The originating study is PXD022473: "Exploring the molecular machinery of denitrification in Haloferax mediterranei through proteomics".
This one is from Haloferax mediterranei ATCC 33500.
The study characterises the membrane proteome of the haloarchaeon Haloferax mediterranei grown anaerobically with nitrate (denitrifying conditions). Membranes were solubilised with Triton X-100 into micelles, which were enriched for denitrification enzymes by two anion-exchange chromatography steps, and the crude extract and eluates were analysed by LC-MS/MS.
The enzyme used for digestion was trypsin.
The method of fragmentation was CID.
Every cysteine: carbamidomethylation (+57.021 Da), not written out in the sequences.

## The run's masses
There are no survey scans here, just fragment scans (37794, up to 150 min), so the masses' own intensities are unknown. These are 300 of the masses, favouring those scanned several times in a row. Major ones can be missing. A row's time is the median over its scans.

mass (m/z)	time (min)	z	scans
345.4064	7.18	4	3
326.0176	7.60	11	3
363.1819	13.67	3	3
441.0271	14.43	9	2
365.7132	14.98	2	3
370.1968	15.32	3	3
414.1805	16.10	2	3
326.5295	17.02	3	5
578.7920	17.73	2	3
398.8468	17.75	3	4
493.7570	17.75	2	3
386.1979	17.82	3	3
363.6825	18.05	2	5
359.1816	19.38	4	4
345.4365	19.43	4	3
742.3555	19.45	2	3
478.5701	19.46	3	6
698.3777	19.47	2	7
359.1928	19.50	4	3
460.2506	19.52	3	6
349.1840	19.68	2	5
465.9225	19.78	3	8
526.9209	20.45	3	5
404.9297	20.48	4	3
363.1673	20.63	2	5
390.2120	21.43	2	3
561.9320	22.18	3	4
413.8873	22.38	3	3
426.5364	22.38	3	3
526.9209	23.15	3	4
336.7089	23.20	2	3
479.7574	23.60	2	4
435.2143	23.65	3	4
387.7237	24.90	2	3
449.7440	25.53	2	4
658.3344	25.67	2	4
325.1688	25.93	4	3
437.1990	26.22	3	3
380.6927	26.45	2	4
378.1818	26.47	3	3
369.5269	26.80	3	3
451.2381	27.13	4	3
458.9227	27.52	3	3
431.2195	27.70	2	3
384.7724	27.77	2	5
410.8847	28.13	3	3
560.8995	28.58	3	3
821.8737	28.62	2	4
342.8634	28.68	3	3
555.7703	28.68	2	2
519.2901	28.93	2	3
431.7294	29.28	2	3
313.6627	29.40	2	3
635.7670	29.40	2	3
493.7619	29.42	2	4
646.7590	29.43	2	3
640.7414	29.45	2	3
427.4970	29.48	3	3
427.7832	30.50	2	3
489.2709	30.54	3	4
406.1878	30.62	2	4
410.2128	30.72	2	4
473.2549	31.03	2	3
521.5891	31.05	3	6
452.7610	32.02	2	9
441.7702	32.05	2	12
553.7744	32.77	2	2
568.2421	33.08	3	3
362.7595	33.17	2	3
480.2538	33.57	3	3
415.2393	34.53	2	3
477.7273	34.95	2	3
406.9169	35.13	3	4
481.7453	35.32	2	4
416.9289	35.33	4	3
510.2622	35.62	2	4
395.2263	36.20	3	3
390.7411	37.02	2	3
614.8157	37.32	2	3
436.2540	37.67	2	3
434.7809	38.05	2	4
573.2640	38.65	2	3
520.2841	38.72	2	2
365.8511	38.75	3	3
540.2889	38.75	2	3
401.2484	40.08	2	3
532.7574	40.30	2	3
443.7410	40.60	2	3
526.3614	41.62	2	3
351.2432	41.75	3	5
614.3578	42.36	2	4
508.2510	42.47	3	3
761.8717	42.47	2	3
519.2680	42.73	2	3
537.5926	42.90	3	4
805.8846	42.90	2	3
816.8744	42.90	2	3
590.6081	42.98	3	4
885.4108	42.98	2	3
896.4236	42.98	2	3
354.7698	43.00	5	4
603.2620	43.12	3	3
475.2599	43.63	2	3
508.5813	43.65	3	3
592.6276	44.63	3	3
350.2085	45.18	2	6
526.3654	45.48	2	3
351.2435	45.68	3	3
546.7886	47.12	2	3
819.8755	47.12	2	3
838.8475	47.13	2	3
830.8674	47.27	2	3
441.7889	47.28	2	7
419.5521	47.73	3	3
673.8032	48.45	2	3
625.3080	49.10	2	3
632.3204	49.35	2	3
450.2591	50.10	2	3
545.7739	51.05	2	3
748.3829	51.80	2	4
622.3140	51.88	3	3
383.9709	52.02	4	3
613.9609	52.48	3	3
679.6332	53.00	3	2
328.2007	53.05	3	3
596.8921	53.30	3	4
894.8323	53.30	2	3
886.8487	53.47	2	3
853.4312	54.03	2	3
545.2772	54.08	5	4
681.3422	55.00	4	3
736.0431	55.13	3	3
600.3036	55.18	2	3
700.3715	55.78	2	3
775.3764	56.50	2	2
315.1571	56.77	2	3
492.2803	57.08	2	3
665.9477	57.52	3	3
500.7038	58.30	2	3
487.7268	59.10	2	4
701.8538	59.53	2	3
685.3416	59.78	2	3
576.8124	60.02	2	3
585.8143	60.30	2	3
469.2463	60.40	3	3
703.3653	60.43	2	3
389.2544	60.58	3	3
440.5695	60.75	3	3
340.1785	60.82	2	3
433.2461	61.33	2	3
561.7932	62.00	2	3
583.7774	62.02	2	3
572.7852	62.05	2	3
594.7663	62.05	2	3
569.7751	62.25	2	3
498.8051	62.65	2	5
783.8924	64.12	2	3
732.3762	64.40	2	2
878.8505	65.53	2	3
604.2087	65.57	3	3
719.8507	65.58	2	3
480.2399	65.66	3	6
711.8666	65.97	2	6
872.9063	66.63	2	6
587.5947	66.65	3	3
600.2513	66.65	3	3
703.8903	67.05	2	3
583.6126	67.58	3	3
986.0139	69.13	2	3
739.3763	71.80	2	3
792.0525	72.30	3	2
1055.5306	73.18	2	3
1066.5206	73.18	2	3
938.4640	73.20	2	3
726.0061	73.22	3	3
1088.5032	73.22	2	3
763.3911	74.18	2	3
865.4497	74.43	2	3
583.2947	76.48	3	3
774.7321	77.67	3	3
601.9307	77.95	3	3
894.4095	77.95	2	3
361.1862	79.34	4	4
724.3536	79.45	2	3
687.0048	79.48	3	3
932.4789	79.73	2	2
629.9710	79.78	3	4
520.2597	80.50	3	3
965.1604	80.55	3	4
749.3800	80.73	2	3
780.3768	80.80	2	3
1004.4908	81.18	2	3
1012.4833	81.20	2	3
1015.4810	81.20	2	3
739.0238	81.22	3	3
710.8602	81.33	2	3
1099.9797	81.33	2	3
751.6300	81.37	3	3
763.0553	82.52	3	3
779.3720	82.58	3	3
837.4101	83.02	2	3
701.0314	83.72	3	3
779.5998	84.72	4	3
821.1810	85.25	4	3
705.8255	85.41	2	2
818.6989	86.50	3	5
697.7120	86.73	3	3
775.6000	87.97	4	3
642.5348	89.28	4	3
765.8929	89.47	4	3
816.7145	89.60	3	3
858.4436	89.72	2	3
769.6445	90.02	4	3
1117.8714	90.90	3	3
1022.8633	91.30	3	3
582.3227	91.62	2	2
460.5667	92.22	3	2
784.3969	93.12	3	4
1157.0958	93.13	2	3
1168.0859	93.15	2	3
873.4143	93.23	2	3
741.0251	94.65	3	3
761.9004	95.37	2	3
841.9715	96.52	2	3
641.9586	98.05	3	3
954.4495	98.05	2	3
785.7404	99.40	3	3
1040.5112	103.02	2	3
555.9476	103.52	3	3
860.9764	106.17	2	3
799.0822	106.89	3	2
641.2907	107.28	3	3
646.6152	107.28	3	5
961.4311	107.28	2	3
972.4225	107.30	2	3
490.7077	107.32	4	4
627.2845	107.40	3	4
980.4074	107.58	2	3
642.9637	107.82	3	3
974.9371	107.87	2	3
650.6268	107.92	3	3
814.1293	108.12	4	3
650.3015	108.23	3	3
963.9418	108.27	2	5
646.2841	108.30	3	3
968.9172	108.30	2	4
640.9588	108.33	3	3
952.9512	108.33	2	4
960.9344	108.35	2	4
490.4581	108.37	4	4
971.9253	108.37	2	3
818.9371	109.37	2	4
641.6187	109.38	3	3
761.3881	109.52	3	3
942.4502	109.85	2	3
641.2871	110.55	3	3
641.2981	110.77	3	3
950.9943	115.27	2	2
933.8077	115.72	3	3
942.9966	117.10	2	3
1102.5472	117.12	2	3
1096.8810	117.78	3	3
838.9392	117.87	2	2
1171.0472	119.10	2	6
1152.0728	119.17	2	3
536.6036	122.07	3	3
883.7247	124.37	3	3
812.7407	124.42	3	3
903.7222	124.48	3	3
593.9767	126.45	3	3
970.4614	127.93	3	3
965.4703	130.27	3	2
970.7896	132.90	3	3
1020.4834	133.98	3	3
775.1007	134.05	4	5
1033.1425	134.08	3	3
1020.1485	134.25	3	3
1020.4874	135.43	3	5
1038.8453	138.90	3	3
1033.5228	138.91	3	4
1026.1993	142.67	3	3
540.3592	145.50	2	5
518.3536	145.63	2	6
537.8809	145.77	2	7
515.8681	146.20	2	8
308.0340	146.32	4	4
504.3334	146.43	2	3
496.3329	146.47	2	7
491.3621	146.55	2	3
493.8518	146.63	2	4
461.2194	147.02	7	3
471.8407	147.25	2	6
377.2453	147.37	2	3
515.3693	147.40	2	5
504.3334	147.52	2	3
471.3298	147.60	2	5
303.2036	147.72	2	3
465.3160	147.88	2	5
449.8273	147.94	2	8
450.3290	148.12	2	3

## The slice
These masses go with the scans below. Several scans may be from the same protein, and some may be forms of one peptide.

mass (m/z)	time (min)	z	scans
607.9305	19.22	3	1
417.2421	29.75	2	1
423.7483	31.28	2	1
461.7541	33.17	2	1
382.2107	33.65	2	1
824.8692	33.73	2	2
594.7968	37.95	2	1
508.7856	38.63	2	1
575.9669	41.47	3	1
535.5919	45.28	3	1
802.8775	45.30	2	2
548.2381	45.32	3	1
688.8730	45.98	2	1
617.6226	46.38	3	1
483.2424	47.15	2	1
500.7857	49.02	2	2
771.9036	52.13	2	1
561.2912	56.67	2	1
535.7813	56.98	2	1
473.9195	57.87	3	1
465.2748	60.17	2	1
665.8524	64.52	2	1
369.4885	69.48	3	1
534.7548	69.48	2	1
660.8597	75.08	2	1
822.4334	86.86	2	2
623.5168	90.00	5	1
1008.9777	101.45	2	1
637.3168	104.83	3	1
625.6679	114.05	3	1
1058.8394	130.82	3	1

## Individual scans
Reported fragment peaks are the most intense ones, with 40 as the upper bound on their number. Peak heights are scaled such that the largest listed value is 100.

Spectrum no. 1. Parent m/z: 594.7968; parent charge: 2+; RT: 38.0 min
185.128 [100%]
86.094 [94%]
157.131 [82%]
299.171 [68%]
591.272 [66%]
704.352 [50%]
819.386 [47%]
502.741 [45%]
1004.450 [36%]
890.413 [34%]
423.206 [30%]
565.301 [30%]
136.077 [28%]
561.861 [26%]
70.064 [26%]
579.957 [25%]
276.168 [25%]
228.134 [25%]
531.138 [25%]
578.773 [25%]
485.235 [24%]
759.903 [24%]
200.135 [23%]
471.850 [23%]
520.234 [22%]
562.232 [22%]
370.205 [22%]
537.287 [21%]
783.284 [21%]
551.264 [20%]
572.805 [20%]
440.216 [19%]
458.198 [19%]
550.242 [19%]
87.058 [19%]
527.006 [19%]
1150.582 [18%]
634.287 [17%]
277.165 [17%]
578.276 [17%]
Shortlist:
1) ALNADIAEDTR (prob. 0.99)
Source protein: Aspartyl/glutamyl-tRNA(Asn/Gln) amidotransferase subunit B (gatB, I3R2B0)
Labelled peaks:
- imm(L/I), 86.09
- a2+, 157.13
- b2+, 185.13
- LN internal, 228.13
- y2+, 276.17
- b3+, 299.17
- b4+, 370.21
- b5+, 485.24
- y9++, 502.74
- y4+, 520.23
- y5+, 591.27
- y6+, 704.35
- y7+, 819.39
- y8+, 890.41
- y9+, 1004.45

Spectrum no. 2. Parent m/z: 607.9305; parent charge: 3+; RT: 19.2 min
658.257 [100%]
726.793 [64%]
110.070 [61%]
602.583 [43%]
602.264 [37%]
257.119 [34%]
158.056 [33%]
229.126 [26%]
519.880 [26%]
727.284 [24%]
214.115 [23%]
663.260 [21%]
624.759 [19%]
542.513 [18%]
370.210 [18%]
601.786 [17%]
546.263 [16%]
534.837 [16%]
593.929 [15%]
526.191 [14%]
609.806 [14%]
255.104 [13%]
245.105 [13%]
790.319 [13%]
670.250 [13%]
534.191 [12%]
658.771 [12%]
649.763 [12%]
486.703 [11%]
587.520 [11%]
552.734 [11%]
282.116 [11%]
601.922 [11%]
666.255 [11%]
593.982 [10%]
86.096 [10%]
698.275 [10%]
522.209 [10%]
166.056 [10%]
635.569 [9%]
Shortlist:
1) [Carbamyl]-NVIHGSDHEDEGANER (prob. 0.35)
Source protein: Nucleoside diphosphate kinase (ndk, I3R868), if the peptide is right
Labelled peaks:
- imm(L/I), 86.10
- imm(H), 110.07
- b1+, 158.06
- a2+, 229.13
- b2+, 257.12
- b3+, 370.21
- y5+, 546.26
- precursor-H2O+++, 601.92
- precursor-NH3+++, 602.26
- y12++, 658.26
- b12-NH3++, 658.77
- y13++, 726.79
- y7+, 790.32

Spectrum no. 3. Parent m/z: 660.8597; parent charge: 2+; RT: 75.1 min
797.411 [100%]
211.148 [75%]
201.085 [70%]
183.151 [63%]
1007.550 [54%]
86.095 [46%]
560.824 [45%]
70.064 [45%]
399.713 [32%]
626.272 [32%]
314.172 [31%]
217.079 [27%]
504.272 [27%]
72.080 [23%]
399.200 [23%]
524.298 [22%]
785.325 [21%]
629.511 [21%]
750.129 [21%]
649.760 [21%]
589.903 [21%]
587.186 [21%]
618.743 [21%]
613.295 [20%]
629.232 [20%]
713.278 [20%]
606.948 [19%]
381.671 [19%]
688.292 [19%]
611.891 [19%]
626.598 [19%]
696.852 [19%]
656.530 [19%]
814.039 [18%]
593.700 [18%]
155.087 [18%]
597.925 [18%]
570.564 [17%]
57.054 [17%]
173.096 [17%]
Shortlist:
1) AEIPIPELPDAR (prob. 0.90)
Source protein: Aspartyl/glutamyl-tRNA(Asn/Gln) amidotransferase subunit B (gatB, I3R2B0)
Labelled peaks:
- imm(P), 70.06
- imm(L/I), 86.10
- b2+, 201.09
- b3+, 314.17
- y9++, 504.27
- b5+, 524.30
- y10++, 560.82
- y7+, 797.41
- y9+, 1007.55

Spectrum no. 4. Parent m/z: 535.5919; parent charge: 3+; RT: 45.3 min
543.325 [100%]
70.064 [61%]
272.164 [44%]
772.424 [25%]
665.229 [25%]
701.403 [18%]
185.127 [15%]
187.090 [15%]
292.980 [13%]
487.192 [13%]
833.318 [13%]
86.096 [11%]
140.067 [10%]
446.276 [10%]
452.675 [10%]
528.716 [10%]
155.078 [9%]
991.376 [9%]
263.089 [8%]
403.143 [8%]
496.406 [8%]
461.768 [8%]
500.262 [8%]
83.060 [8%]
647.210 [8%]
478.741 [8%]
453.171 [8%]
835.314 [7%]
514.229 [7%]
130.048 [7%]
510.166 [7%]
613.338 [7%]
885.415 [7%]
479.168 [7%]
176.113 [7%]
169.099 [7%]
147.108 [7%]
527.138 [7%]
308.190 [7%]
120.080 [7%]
Shortlist:
1) MMGETDPAASAPGTIR (prob. 0.90)
Source protein: Nucleoside diphosphate kinase (ndk, I3R868)
Labelled peaks:
- imm(P), 70.06
- imm(L/I), 86.10
- PA internal, 169.10
- b2+, 263.09
- y5++, 272.16
- y4+, 446.28
- y5+, 543.33
- b6-H2O+, 647.21
- b6+, 665.23
- y7+, 701.40
- y8+, 772.42
- b8+, 833.32
- b10+, 991.38

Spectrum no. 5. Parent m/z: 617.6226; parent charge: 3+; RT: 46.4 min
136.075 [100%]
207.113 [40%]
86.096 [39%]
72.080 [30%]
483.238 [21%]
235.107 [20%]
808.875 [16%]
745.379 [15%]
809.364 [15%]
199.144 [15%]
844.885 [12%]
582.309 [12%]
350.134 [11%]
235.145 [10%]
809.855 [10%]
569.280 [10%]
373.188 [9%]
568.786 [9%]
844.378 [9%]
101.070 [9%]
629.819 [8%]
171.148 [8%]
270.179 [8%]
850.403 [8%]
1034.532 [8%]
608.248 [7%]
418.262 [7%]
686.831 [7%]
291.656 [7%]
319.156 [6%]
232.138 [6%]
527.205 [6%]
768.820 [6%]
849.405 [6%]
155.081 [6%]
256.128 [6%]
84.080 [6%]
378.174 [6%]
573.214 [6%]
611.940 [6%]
Shortlist:
1) YADENDVDAIYVGGHGR (prob. 0.90)
Source protein: Universal stress protein (uspA, I3R342)
Labelled peaks:
- imm(V), 72.08
- imm(L/I), 86.10
- imm(Y), 136.08
- a2+, 207.11
- y2+, 232.14
- b2+, 235.11
- y6++, 291.66
- b3+, 350.13
- y7++, 373.19
- y5+, 483.24
- y6+, 582.31
- precursor-NH3+++, 611.94
- y12++, 629.82
- y13++, 686.83
- y7+, 745.38
- y15++, 808.88
- y16++, 844.38
- y16++ M+1, 844.89

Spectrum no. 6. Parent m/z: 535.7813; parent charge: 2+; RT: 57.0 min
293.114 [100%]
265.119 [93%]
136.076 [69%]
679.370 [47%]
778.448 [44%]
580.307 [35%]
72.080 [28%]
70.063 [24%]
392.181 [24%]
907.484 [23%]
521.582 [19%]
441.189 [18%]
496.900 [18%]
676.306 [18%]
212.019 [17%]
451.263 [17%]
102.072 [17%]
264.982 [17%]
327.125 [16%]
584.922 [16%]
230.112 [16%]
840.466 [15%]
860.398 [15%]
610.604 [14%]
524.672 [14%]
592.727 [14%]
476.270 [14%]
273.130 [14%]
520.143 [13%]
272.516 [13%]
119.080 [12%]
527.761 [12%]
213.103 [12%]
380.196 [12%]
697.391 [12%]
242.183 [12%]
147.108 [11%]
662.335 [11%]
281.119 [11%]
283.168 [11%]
Shortlist:
1) YEVVEYLR (prob. 0.99)
Source protein: enoyl-CoA hydratase (fadB, I3R8E2)
Labelled peaks:
- imm(V), 72.08
- imm(Y), 136.08
- a2+, 265.12
- b2+, 293.11
- b3+, 392.18
- y3+, 451.26
- y4+, 580.31
- y5+, 679.37
- y6+, 778.45
- y7+, 907.48

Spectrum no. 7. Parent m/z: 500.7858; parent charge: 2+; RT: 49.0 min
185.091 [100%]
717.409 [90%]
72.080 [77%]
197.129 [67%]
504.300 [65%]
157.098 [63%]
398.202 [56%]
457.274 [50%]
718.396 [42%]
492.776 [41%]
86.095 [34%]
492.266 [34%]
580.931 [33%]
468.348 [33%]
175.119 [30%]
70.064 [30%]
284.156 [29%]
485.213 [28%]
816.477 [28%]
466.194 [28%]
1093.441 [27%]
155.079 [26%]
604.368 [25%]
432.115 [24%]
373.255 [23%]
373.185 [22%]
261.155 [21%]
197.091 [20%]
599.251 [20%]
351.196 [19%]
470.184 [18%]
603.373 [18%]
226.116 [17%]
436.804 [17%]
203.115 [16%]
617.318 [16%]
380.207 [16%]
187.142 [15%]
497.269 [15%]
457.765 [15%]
Shortlist:
1) SPVNVMVVR (prob. 0.99)
Source protein: Universal stress protein (uspA, I3R342)
Labelled peaks:
- imm(P), 70.06
- imm(V), 72.08
- a2+, 157.10
- y1+, 175.12
- b2+, 185.09
- PV internal, 197.13
- b3+, 284.16
- y3+, 373.26
- b4+, 398.20
- y8++, 457.27
- precursor-NH3++, 492.27
- b5+, 497.27
- y4+, 504.30
- y5+, 603.37
- y6+, 717.41
- y7+, 816.48

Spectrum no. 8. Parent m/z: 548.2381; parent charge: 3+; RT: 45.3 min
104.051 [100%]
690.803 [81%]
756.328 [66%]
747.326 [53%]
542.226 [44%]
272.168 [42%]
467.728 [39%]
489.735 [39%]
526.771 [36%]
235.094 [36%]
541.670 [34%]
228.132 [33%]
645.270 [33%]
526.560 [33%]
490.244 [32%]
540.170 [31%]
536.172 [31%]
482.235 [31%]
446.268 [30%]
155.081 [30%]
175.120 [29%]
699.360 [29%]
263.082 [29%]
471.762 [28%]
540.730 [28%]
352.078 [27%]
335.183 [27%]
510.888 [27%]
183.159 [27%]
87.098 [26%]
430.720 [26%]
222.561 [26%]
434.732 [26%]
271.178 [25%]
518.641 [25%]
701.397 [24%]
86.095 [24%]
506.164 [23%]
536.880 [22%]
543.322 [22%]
Shortlist:
1) MMGETDPAASAPGTIR with a calcium ion in place of two protons (+37.947 Da) (unlocalised) (prob. 0.40)
Source protein: Nucleoside diphosphate kinase (ndk, I3R868), if the peptide is right
Labelled peaks:
- imm(L/I), 86.10
- imm(M), 104.05
- PG internal, 155.08
- y1+, 175.12
- a2+, 235.09
- y2-NH3+, 271.18
- y5++, 272.17
- y4+, 446.27
- precursor-H2O+++, 542.23
- y5+, 543.32
- y14++, 690.80
- y7+, 701.40
- y15-H2O++, 747.33
- y15++, 756.33

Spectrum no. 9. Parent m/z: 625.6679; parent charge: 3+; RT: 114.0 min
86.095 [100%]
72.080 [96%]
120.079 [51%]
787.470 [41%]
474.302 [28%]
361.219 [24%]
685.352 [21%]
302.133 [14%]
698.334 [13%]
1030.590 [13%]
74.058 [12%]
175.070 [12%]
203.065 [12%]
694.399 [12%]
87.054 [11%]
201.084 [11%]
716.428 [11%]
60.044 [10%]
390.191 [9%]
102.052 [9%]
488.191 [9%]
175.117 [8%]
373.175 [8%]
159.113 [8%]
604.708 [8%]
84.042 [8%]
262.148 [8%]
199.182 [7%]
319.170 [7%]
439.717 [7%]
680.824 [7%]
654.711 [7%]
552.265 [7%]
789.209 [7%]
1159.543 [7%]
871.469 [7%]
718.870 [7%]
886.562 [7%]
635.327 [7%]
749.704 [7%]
Shortlist:
1) SDVADPLFGSVAELIVSR (prob. 0.99)
Source protein: Universal stress protein (uspA, I3R342)
Labelled peaks:
- a1+, 60.04
- imm(V), 72.08
- imm(L/I), 86.10
- imm(F), 120.08
- a2+, 175.07
- y1+, 175.12
- AE internal, 201.08
- b2+, 203.07
- y2+, 262.15
- b3+, 302.13
- y3+, 361.22
- b4+, 373.18
- y4+, 474.30
- b5+, 488.19
- y13++, 694.40
- b7+, 698.33
- y6+, 716.43
- y7+, 787.47
- y10+, 1030.59
- b12+, 1159.54

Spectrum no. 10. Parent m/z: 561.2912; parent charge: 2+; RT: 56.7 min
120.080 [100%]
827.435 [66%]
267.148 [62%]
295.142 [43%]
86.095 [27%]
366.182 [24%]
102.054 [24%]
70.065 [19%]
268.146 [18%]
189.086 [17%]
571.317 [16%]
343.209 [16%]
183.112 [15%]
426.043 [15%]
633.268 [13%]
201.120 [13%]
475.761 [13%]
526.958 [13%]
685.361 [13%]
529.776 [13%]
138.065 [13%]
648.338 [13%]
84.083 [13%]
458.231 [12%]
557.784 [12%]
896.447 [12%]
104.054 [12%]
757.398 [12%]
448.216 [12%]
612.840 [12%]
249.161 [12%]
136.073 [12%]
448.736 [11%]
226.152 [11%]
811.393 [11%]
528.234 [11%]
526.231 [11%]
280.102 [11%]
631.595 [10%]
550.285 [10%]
Shortlist:
1) FFAANIDAPR (prob. 0.99)
Source protein: ABC transporter substrate-binding protein (HFX_2306, I3R6Y3)
Labelled peaks:
- imm(P), 70.07
- imm(L/I), 86.10
- imm(F), 120.08
- a2+, 267.15
- b2+, 295.14
- y3+, 343.21
- b3+, 366.18
- y4+, 458.23
- y5+, 571.32
- y6+, 685.36
- y8+, 827.44

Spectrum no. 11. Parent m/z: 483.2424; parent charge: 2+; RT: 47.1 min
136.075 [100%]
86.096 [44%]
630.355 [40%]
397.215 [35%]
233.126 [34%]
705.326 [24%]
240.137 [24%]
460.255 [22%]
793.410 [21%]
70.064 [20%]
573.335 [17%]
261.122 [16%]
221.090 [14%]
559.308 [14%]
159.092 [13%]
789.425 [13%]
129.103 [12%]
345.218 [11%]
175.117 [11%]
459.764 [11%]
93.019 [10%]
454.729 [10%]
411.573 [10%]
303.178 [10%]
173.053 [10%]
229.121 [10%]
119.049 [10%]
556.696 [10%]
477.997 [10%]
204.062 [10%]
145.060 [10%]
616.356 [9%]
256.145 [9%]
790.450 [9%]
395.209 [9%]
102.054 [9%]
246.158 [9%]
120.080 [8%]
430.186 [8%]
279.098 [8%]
Shortlist:
1) GDYGLDLGR (prob. 0.99)
Source protein: Nucleoside diphosphate kinase (ndk, I3R868)
Labelled peaks:
- imm(L/I), 86.10
- imm(Y), 136.08
- a2+, 145.06
- b2+, 173.05
- y1+, 175.12
- YG internal, 221.09
- DY internal, 279.10
- y3+, 345.22
- y7++, 397.22
- y8++, 454.73
- y4+, 460.26
- y5+, 573.34
- y6+, 630.36
- y7+, 793.41

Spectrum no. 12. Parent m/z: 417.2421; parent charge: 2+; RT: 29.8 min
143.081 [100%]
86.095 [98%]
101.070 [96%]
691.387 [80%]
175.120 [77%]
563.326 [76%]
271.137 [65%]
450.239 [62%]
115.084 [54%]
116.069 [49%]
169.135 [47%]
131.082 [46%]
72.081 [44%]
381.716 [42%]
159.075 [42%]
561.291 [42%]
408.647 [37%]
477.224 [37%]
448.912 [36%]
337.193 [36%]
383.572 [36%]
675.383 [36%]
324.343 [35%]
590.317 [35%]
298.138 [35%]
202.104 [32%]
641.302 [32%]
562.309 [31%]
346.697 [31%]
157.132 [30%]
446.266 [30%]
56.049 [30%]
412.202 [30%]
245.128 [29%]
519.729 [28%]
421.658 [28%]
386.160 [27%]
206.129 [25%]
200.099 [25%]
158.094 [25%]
Shortlist:
1) AAQIFQR (prob. 0.90)
Source protein: ABC transporter substrate-binding protein (HFX_2306, I3R6Y3)
Labelled peaks:
- imm(L/I), 86.10
- imm(Q), 101.07
- a2+, 115.08
- b2+, 143.08
- y1-NH3+, 158.09
- y1+, 175.12
- b3+, 271.14
- y6++, 381.72
- y3+, 450.24
- y4+, 563.33
- y5+, 691.39

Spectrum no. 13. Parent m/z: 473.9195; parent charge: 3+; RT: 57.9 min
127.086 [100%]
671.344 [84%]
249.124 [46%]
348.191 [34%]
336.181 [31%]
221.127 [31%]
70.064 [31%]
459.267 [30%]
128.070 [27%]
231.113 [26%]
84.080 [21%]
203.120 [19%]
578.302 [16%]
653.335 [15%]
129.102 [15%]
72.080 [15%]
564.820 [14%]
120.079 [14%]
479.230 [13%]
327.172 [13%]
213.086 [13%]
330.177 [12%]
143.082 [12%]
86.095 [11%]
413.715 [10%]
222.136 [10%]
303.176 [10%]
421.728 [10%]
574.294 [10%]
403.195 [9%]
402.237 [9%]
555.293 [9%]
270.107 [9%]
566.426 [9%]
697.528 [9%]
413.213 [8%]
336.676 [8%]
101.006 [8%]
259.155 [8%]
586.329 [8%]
Shortlist:
1) TFVMVK[Carbamyl]PDGVQR (prob. 0.90)
Source protein: Nucleoside diphosphate kinase (ndk, I3R868)
Labelled peaks:
- imm(P), 70.06
- imm(V), 72.08
- imm(F), 120.08
- PD internal, 213.09
- a2+, 221.13
- b2-H2O+, 231.11
- b2+, 249.12
- PDG internal, 270.11
- y2+, 303.18
- y6-H2O++, 327.17
- b3-H2O+, 330.18
- y6++, 336.18
- b3+, 348.19
- y7-NH3++, 413.21
- y7++, 421.73
- y4+, 459.27
- b4+, 479.23
- y5+, 574.29
- b5+, 578.30
- y6-H2O+, 653.34
- y6+, 671.34

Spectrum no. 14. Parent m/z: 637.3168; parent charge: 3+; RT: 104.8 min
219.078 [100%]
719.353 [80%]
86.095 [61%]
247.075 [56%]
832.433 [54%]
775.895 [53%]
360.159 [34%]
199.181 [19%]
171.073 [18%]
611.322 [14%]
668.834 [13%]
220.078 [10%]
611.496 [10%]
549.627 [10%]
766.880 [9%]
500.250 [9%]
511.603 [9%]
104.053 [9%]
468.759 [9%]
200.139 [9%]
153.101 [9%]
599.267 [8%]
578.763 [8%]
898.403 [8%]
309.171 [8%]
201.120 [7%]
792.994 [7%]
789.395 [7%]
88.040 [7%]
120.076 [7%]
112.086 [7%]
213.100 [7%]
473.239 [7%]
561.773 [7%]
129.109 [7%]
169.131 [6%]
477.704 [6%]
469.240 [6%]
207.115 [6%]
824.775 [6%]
Shortlist:
1) DMLITDVADRLDEFTR (prob. 0.90)
Source protein: Aspartyl/glutamyl-tRNA(Asn/Gln) amidotransferase subunit B (gatB, I3R2B0)
Labelled peaks:
- imm(L/I), 86.10
- a1+, 88.04
- imm(M), 104.05
- imm(R-NH3), 112.09
- a2+, 219.08
- b2+, 247.08
- b3+, 360.16
- b4+, 473.24
- DRLD internal, 500.25
- y9++, 561.77
- y10++, 611.32
- y11++, 668.83
- y12++, 719.35
- y13-H2O++, 766.88
- y13++, 775.90
- y14++, 832.43

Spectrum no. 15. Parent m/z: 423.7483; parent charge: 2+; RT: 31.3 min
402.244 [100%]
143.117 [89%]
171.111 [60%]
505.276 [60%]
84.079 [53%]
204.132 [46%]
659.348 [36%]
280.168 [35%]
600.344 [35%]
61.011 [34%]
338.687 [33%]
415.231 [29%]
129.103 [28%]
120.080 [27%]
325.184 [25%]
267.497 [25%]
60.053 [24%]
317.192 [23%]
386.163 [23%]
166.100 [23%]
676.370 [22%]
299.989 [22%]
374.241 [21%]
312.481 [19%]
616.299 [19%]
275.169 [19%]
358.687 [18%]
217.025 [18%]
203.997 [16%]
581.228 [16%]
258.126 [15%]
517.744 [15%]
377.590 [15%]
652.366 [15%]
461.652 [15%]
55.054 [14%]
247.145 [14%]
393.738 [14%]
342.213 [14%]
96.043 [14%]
Shortlist:
1) GLK[Carbamyl]MVAGK (prob. 0.90)
Source protein: Nucleoside diphosphate kinase (ndk, I3R868)
Labelled peaks:
- imm(K-NH3), 84.08
- a2+, 143.12
- b2+, 171.11
- y2+, 204.13
- y3+, 275.17
- b3-NH3+, 325.18
- y6++, 338.69
- b3+, 342.21
- y4+, 374.24
- precursor-NH3++, 415.23
- y5+, 505.28
- y6-NH3+, 659.35
- y6+, 676.37

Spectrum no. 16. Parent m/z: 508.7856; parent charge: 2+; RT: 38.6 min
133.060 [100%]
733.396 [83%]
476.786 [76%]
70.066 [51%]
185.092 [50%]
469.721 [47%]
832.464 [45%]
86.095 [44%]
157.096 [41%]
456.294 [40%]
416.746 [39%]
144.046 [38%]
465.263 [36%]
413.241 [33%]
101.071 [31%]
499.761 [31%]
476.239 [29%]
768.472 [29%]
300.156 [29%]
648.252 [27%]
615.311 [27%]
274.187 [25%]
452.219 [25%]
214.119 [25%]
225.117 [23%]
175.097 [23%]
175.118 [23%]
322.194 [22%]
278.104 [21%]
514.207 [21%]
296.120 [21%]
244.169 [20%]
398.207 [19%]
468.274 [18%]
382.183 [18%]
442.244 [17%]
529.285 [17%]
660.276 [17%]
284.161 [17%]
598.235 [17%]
Relative to scan 7, this peptide measures about 16.00 Da heavier. Shared peaks include scan 7's b2+, b3+, b4+ and y1+. Shifted by that mass, divided by the ion's charge: that scan's y6+ to 733.40, y7+ to 832.46, y8++ to 465.26.
Shortlist:
1) SPVNVM[Oxidation]VVR (prob. 0.99)
Source protein: Universal stress protein (uspA, I3R342)
Labelled peaks:
- imm(P), 70.07
- a2+, 157.10
- y1+, 175.12
- b2+, 185.09
- y2+, 274.19
- b3+, 284.16
- b4+, 398.21
- y7++, 416.75
- y4-CH4SO+, 456.29
- y8++, 465.26
- y6+, 733.40
- y7-CH4SO+, 768.47
- y7+, 832.46

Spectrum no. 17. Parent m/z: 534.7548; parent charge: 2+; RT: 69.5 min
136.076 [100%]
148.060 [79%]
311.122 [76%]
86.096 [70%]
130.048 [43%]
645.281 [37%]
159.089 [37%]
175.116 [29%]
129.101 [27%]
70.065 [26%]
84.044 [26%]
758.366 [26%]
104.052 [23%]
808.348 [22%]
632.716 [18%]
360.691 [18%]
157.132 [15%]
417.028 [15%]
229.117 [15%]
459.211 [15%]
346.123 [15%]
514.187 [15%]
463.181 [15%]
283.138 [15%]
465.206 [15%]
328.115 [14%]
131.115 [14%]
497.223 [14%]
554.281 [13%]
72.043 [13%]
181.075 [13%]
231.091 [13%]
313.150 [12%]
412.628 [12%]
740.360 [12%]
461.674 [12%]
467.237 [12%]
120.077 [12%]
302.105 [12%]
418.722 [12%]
Shortlist:
1) IDETWLYE (prob. 0.90)
Source protein: Nucleoside diphosphate kinase (ndk, I3R868)
Labelled peaks:
- imm(E-H2O), 84.04
- imm(L/I), 86.10
- y1-H2O+, 130.05
- imm(Y), 136.08
- y1+, 148.06
- imm(W), 159.09
- b2+, 229.12
- y2+, 311.12
- DET internal, 346.12
- b4+, 459.21
- b5+, 645.28
- b6-H2O+, 740.36
- b6+, 758.37

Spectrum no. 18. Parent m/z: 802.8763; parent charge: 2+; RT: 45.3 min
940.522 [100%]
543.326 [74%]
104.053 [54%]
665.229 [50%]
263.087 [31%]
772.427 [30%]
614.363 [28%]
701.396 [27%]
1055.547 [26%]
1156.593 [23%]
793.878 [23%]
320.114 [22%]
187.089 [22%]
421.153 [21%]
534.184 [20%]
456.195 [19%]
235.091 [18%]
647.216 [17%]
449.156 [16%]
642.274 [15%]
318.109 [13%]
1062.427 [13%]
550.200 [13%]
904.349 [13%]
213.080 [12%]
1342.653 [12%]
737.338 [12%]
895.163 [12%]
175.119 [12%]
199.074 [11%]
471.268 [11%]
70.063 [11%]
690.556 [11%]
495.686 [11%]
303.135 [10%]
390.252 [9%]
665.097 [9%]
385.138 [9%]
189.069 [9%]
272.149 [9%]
The same neutral mass as scan 4, in a different charge state and at about the same time. The peaks in common include that scan's b2+, b6+, y5+, y7+ and y8+.
Shortlist:
1) MMGETDPAASAPGTIR (prob. 0.99)
Source protein: Nucleoside diphosphate kinase (ndk, I3R868)
Labelled peaks:
- imm(P), 70.06
- imm(M), 104.05
- y1+, 175.12
- MG internal, 189.07
- a2+, 235.09
- b2+, 263.09
- b3+, 320.11
- b4+, 449.16
- y5+, 543.33
- b5+, 550.20
- y6+, 614.36
- b6-H2O+, 647.22
- b6+, 665.23
- y7+, 701.40
- y8+, 772.43
- precursor-H2O++, 793.88
- b9+, 904.35
- y10+, 940.52
- y11+, 1055.55
- b11+, 1062.43
- y12+, 1156.59
- y14+, 1342.65

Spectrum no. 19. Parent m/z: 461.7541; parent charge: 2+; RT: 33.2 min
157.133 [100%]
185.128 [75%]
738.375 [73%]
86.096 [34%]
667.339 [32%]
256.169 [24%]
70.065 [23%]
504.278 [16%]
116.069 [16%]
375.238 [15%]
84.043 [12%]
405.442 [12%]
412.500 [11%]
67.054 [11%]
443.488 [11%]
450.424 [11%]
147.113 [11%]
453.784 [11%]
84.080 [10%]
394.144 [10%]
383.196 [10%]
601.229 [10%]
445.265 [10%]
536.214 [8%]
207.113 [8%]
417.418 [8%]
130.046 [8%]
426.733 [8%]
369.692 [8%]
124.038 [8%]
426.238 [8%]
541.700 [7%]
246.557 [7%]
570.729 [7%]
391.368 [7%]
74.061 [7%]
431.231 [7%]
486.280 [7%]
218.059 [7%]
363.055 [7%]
Shortlist:
1) ALAYEVTR (prob. 0.99)
Source protein: Aspartyl/glutamyl-tRNA(Asn/Gln) amidotransferase subunit B (gatB, I3R2B0)
Labelled peaks:
- imm(T), 74.06
- imm(L/I), 86.10
- a2+, 157.13
- b2+, 185.13
- b3+, 256.17
- y6++, 369.69
- y3+, 375.24
- y7++, 426.24
- y4+, 504.28
- y5+, 667.34
- y6+, 738.38

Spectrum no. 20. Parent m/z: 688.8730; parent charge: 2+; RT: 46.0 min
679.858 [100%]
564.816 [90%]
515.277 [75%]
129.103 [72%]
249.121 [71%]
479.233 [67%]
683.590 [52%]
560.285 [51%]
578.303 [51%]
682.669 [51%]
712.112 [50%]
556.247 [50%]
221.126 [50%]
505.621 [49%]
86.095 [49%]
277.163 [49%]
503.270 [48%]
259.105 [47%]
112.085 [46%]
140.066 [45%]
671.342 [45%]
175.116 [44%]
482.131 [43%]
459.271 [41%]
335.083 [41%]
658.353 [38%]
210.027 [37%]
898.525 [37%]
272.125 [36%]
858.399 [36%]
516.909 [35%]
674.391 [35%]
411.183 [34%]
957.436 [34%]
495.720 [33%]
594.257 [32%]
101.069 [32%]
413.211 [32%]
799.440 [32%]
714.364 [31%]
Against scan 13, the neutral mass is about 43.01 Da lighter. The peaks in common include scan 13's b2+, b4+, b5+, y4+ and y6+.
Shortlist:
1) TFVMVKPDGVQR (prob. 0.99)
Source protein: Nucleoside diphosphate kinase (ndk, I3R868)
Labelled peaks:
- imm(Q), 101.07
- y1+, 175.12
- a2+, 221.13
- b2+, 249.12
- DGV internal, 272.13
- y4+, 459.27
- b4+, 479.23
- y9++, 515.28
- b5-H2O+, 560.29
- y10++, 564.82
- b5+, 578.30
- y6+, 671.34
- precursor-H2O++, 679.86
- y7+, 799.44
- y8+, 898.53

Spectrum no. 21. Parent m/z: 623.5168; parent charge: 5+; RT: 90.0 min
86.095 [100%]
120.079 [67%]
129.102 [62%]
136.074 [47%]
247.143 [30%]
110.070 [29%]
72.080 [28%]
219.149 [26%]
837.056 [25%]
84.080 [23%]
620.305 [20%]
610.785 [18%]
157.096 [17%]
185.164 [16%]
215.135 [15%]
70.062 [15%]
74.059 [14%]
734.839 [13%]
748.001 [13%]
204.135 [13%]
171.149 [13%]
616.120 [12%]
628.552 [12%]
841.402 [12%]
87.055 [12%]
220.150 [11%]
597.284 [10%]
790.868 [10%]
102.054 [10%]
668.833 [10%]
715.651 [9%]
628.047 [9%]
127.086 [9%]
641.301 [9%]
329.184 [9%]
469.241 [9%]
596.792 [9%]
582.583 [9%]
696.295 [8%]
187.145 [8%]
Shortlist: unidentified

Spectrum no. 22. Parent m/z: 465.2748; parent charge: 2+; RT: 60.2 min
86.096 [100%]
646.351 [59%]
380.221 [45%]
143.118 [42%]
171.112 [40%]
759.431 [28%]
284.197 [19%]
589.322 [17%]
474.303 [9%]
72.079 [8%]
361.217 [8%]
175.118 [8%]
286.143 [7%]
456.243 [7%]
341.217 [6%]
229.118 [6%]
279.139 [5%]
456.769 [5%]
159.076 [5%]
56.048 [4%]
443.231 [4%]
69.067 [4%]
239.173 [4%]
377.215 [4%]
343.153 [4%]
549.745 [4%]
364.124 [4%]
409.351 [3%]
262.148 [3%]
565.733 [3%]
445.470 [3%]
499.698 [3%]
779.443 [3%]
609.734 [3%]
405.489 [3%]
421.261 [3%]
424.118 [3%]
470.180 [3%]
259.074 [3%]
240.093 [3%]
Shortlist:
1) GLIGDIVSR (prob. 0.99)
Source protein: Nucleoside diphosphate kinase (ndk, I3R868)
Labelled peaks:
- imm(V), 72.08
- imm(L/I), 86.10
- a2+, 143.12
- b2+, 171.11
- y1+, 175.12
- DI internal, 229.12
- y2+, 262.15
- b3+, 284.20
- b4+, 341.22
- y3+, 361.22
- y7++, 380.22
- b5+, 456.24
- y4+, 474.30
- y5+, 589.32
- y6+, 646.35
- y7+, 759.43

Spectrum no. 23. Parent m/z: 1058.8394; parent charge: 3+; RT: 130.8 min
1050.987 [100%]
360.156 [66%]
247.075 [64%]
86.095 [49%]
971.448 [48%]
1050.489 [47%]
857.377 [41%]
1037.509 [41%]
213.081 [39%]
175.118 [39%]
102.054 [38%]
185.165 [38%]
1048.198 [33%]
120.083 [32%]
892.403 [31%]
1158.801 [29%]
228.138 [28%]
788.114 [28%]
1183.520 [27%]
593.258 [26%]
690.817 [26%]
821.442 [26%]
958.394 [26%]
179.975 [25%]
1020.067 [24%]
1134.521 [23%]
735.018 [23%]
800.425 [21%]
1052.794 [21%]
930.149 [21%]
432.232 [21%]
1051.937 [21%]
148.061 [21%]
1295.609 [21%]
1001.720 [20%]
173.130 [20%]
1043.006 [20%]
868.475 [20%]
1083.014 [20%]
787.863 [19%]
Shortlist:
1) MDLVEVISGAHTDDETLDVIEDLAEEMGK (prob. 0.90)
Source protein: enoyl-CoA hydratase (fadB, I3R8E2)
Labelled peaks:
- imm(L/I), 86.10
- imm(E), 102.05
- b2+, 247.08
- b3+, 360.16
- y5+, 593.26
- b7+, 800.43
- b16++, 857.38
- y8+, 892.40
- b18++, 971.45
- y10+, 1134.52

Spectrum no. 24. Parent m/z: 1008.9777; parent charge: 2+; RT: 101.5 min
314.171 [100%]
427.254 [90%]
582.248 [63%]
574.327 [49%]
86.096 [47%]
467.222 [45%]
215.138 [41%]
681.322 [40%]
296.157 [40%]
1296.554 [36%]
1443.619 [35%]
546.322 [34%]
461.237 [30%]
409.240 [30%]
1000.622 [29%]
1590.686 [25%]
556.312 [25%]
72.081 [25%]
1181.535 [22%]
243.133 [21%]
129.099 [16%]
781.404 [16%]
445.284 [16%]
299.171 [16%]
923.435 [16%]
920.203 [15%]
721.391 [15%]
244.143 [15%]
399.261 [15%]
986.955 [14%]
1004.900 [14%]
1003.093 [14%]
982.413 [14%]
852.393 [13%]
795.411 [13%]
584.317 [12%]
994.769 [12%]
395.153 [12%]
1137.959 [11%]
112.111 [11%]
Shortlist:
1) EIALFFDEEELVDYER (prob. 0.99)
Source protein: Nucleoside diphosphate kinase (ndk, I3R868)
Labelled peaks:
- imm(V), 72.08
- imm(L/I), 86.10
- a2+, 215.14
- b2+, 243.13
- b3-H2O+, 296.16
- b3+, 314.17
- a4+, 399.26
- b4-H2O+, 409.24
- b4+, 427.25
- y3+, 467.22
- b5-H2O+, 556.31
- b5+, 574.33
- y4+, 582.25
- y5+, 681.32
- b6+, 721.39
- y13++, 852.39
- y7+, 923.44
- y9+, 1181.54
- y10+, 1296.55
- y11+, 1443.62
- y12+, 1590.69

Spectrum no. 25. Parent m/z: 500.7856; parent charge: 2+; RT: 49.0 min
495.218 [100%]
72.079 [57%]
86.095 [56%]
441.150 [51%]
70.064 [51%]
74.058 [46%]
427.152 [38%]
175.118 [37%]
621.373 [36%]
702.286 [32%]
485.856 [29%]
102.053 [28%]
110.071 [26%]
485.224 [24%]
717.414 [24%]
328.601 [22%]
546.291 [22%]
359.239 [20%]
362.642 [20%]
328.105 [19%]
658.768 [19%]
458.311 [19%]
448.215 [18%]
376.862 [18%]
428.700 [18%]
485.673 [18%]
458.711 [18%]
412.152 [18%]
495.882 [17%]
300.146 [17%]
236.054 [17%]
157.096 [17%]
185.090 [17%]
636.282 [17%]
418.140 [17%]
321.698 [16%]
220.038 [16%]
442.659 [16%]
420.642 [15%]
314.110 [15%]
Same precursor as scan 7 and at about the same time. Shared peaks include scan 7's b2+, y1+ and y6+.
Shortlist:
1) SPVNVMVVR (prob. 0.90)
Source protein: Universal stress protein (uspA, I3R342)
Labelled peaks:
- imm(P), 70.06
- imm(V), 72.08
- a2+, 157.10
- y1+, 175.12
- b2+, 185.09
- y6+, 717.41

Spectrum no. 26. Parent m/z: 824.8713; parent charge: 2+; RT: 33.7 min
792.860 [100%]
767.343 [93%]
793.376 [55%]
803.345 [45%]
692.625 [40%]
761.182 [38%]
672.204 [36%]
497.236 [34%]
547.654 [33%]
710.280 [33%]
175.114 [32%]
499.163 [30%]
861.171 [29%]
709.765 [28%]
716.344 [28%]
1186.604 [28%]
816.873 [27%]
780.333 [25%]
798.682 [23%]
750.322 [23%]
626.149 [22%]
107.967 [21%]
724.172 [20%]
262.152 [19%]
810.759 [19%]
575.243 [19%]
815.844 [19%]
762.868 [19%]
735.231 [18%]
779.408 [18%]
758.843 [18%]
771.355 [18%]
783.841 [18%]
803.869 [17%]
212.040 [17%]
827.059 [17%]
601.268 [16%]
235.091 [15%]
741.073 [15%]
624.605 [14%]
Shortlist: no confident match

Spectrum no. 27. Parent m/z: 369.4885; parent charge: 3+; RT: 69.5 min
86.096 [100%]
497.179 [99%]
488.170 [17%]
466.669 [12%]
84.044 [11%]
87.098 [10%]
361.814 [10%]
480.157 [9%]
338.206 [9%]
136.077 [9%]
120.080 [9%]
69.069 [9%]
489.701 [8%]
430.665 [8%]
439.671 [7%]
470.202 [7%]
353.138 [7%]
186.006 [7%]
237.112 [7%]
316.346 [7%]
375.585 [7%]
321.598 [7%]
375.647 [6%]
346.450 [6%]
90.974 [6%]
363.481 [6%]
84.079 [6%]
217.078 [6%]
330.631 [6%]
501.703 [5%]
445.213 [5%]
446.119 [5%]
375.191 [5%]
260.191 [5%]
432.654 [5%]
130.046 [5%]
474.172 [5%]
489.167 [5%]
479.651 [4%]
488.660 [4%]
Shortlist: no reliable match

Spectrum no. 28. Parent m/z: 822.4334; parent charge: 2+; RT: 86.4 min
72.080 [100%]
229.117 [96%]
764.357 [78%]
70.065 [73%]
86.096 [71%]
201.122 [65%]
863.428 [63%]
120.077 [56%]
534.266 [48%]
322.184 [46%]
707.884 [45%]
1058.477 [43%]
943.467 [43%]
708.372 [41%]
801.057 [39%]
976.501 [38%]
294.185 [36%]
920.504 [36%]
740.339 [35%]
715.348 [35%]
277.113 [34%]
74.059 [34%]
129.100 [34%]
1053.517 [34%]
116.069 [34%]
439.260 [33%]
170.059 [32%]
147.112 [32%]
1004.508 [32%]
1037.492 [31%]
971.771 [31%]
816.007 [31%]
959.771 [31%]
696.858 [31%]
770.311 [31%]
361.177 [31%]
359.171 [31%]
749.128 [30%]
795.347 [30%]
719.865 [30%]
Shortlist:
1) AGTPLVEIVTEPDFR (prob. 0.90)
Source protein: Aspartyl/glutamyl-tRNA(Asn/Gln) amidotransferase subunit B (gatB, I3R2B0)
Labelled peaks:
- imm(P), 70.07
- imm(V), 72.08
- imm(T), 74.06
- imm(L/I), 86.10
- y2+, 322.18
- y4+, 534.27
- y12++, 707.88
- y6+, 764.36
- y7+, 863.43
- y8+, 976.50

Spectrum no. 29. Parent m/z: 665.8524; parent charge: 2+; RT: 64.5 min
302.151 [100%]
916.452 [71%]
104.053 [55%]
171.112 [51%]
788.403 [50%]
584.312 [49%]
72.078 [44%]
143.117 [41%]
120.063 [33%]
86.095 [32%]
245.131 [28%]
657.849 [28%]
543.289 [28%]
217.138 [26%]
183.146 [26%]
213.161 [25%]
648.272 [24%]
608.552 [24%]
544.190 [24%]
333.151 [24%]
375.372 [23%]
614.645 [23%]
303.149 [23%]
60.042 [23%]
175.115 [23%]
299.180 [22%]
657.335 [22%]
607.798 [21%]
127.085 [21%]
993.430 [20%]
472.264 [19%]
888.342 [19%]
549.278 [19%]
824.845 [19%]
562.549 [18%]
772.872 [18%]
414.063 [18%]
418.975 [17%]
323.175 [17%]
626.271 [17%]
Shortlist:
1) AVMLGAGFPDGPAK (prob. 0.90)
Source protein: enoyl-CoA hydratase (fadB, I3R8E2)
Labelled peaks:
- imm(V), 72.08
- imm(L/I), 86.10
- imm(M), 104.05
- a2+, 143.12
- b2+, 171.11
- ML-CO internal, 217.14
- ML internal, 245.13
- b3+, 302.15
- b5+, 472.26
- b6+, 543.29
- y6+, 584.31
- precursor-NH3++, 657.34
- y8+, 788.40
- y10+, 916.45

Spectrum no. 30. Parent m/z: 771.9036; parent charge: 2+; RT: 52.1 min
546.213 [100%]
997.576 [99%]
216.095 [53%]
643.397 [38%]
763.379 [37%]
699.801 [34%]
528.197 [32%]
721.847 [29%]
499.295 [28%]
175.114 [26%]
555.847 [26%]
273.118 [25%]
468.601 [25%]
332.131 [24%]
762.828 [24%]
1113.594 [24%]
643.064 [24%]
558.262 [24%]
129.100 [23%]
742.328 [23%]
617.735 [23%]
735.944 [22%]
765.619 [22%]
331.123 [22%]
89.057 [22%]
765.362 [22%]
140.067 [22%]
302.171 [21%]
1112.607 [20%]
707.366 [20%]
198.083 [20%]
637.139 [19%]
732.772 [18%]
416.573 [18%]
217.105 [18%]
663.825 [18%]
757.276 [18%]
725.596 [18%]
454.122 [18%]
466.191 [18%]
Shortlist:
1) SQGSADPGTVNQLLR (prob. 0.90)
Source protein: Aspartyl/glutamyl-tRNA(Asn/Gln) amidotransferase subunit B (gatB, I3R2B0)
Labelled peaks:
- b2+, 216.10
- b3+, 273.12
- GSAD internal, 331.12
- y9++, 499.30
- b6-H2O+, 528.20
- b6+, 546.21
- y5+, 643.40
- precursor-NH3++, 763.38
- y9+, 997.58
- y10+, 1112.61

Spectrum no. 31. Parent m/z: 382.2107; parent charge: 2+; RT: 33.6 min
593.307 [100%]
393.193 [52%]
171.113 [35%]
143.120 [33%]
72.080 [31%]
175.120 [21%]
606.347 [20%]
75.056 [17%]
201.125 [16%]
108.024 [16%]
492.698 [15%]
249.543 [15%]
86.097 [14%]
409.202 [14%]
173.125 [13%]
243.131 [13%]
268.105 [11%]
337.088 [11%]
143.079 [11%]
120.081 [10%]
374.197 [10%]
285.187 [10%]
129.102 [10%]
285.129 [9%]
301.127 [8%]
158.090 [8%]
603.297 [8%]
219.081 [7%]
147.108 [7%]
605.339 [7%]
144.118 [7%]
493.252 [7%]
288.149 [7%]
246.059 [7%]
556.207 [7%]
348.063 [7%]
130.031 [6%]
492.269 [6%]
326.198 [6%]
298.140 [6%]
Shortlist:
1) GITVSMR (prob. 0.55)
Source protein: Aspartyl/glutamyl-tRNA(Asn/Gln) amidotransferase subunit B (gatB, I3R2B0), if the peptide is right
Labelled peaks:
- imm(V), 72.08
- imm(L/I), 86.10
- a2+, 143.12
- y1-NH3+, 158.09
- b2+, 171.11
- y1+, 175.12
- TV internal, 201.13
- SM internal, 219.08
- y5-H2O++, 288.15
- y3+, 393.19
- y4+, 492.27
- y5+, 593.31

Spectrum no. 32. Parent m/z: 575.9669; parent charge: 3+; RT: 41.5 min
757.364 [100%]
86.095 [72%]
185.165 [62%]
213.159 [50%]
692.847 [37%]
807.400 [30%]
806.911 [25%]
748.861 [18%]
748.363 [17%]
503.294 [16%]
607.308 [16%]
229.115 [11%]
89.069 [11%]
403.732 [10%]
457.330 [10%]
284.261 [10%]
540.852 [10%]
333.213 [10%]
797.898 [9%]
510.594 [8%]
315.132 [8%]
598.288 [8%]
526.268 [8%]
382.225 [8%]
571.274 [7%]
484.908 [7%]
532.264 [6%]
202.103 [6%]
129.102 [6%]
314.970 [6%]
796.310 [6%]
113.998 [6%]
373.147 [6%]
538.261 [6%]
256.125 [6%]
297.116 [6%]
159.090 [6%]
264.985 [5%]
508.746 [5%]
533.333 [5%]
Shortlist:
1) IVETAQDHDTLSQLR (prob. 0.90)
Source protein: ABC transporter substrate-binding protein (HFX_2306, I3R6Y3)
Labelled peaks:
- imm(L/I), 86.10
- a2+, 185.17
- b2+, 213.16
- AQD internal, 315.13
- y4+, 503.29
- y10-NH3++, 598.29
- y12++, 692.85
- y13-H2O++, 748.36
- y13-NH3++, 748.86
- b7+, 757.36
- y14-H2O++, 797.90
- y14++, 806.91

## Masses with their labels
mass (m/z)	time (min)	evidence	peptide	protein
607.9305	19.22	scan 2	[Carbamyl]-NVIHGSDHEDEGANER (only a guess)	ndk, if the peptide is right
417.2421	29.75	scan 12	AAQIFQR	ABC transporter substrate-binding protein (I3R6Y3)
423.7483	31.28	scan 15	GLK[Carbamyl]MVAGK	ndk
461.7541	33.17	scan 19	ALAYEVTR	gatB
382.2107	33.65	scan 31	GITVSMR (uncertain)	gatB, if the peptide is right
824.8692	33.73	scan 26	not assigned	-
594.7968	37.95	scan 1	ALNADIAEDTR	gatB
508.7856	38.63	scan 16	SPVNVM[Oxidation]VVR	uspA
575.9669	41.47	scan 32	IVETAQDHDTLSQLR	ABC transporter substrate-binding protein (I3R6Y3)
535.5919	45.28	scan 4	MMGETDPAASAPGTIR	ndk
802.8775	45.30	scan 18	MMGETDPAASAPGTIR	ndk
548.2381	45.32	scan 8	MMGETDPAASAPGTIR with a calcium ion in place of two protons (+37.947 Da); the site is not settled (only a guess)	ndk, if the peptide is right
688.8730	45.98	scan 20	TFVMVKPDGVQR	ndk
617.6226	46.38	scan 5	YADENDVDAIYVGGHGR	uspA
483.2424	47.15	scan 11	GDYGLDLGR	ndk
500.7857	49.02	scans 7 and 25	SPVNVMVVR	uspA
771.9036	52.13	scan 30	SQGSADPGTVNQLLR	gatB
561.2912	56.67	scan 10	FFAANIDAPR	ABC transporter substrate-binding protein (I3R6Y3)
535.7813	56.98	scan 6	YEVVEYLR	fadB
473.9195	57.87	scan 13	TFVMVK[Carbamyl]PDGVQR	ndk
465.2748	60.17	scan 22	GLIGDIVSR	ndk
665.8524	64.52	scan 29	AVMLGAGFPDGPAK	fadB
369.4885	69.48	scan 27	not assigned	-
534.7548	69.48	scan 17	IDETWLYE	ndk
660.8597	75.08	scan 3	AEIPIPELPDAR	gatB
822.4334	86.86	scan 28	AGTPLVEIVTEPDFR	gatB
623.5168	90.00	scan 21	not assigned	-
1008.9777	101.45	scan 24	EIALFFDEEELVDYER	ndk
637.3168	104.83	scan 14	DMLITDVADRLDEFTR	gatB
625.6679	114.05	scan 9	SDVADPLFGSVAELIVSR	uspA
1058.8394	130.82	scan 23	MDLVEVISGAHTDDETLDVIEDLAEEMGK	fadB

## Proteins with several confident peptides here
- Scans 1, 3, 14, 19, 28 and 30: 6 peptides of Aspartyl/glutamyl-tRNA(Asn/Gln) amidotransferase subunit B (gatB, I3R2B0). These scans cover residues 75-85, 160-174, 249-256, 311-322, 378-393 and 477-491 of its 496 residues. Scan 31 may belong here too.
- Scans 4, 11, 13, 15, 17, 18, 20, 22 and 24: 7 peptides of Nucleoside diphosphate kinase (ndk, I3R868). These scans cover residues 7-27, 32-39, 90-114 and 131-154 of its 154 residues. Scans 2 and 8 may belong here too.
- Scans 5, 7, 9, 16 and 25: 3 peptides of Universal stress protein (uspA, I3R342). These scans cover residues 104-147 of its 147 residues.
- Scans 6, 23 and 29: 3 peptides of enoyl-CoA hydratase (fadB, I3R8E2). These scans cover residues 152-180, 332-345 and 371-378 of its 658 residues.
- Scans 10, 12 and 32: 3 peptides of ABC transporter substrate-binding protein (HFX_2306, I3R6Y3). These scans cover residues 202-208, 254-263 and 319-333 of its 399 residues.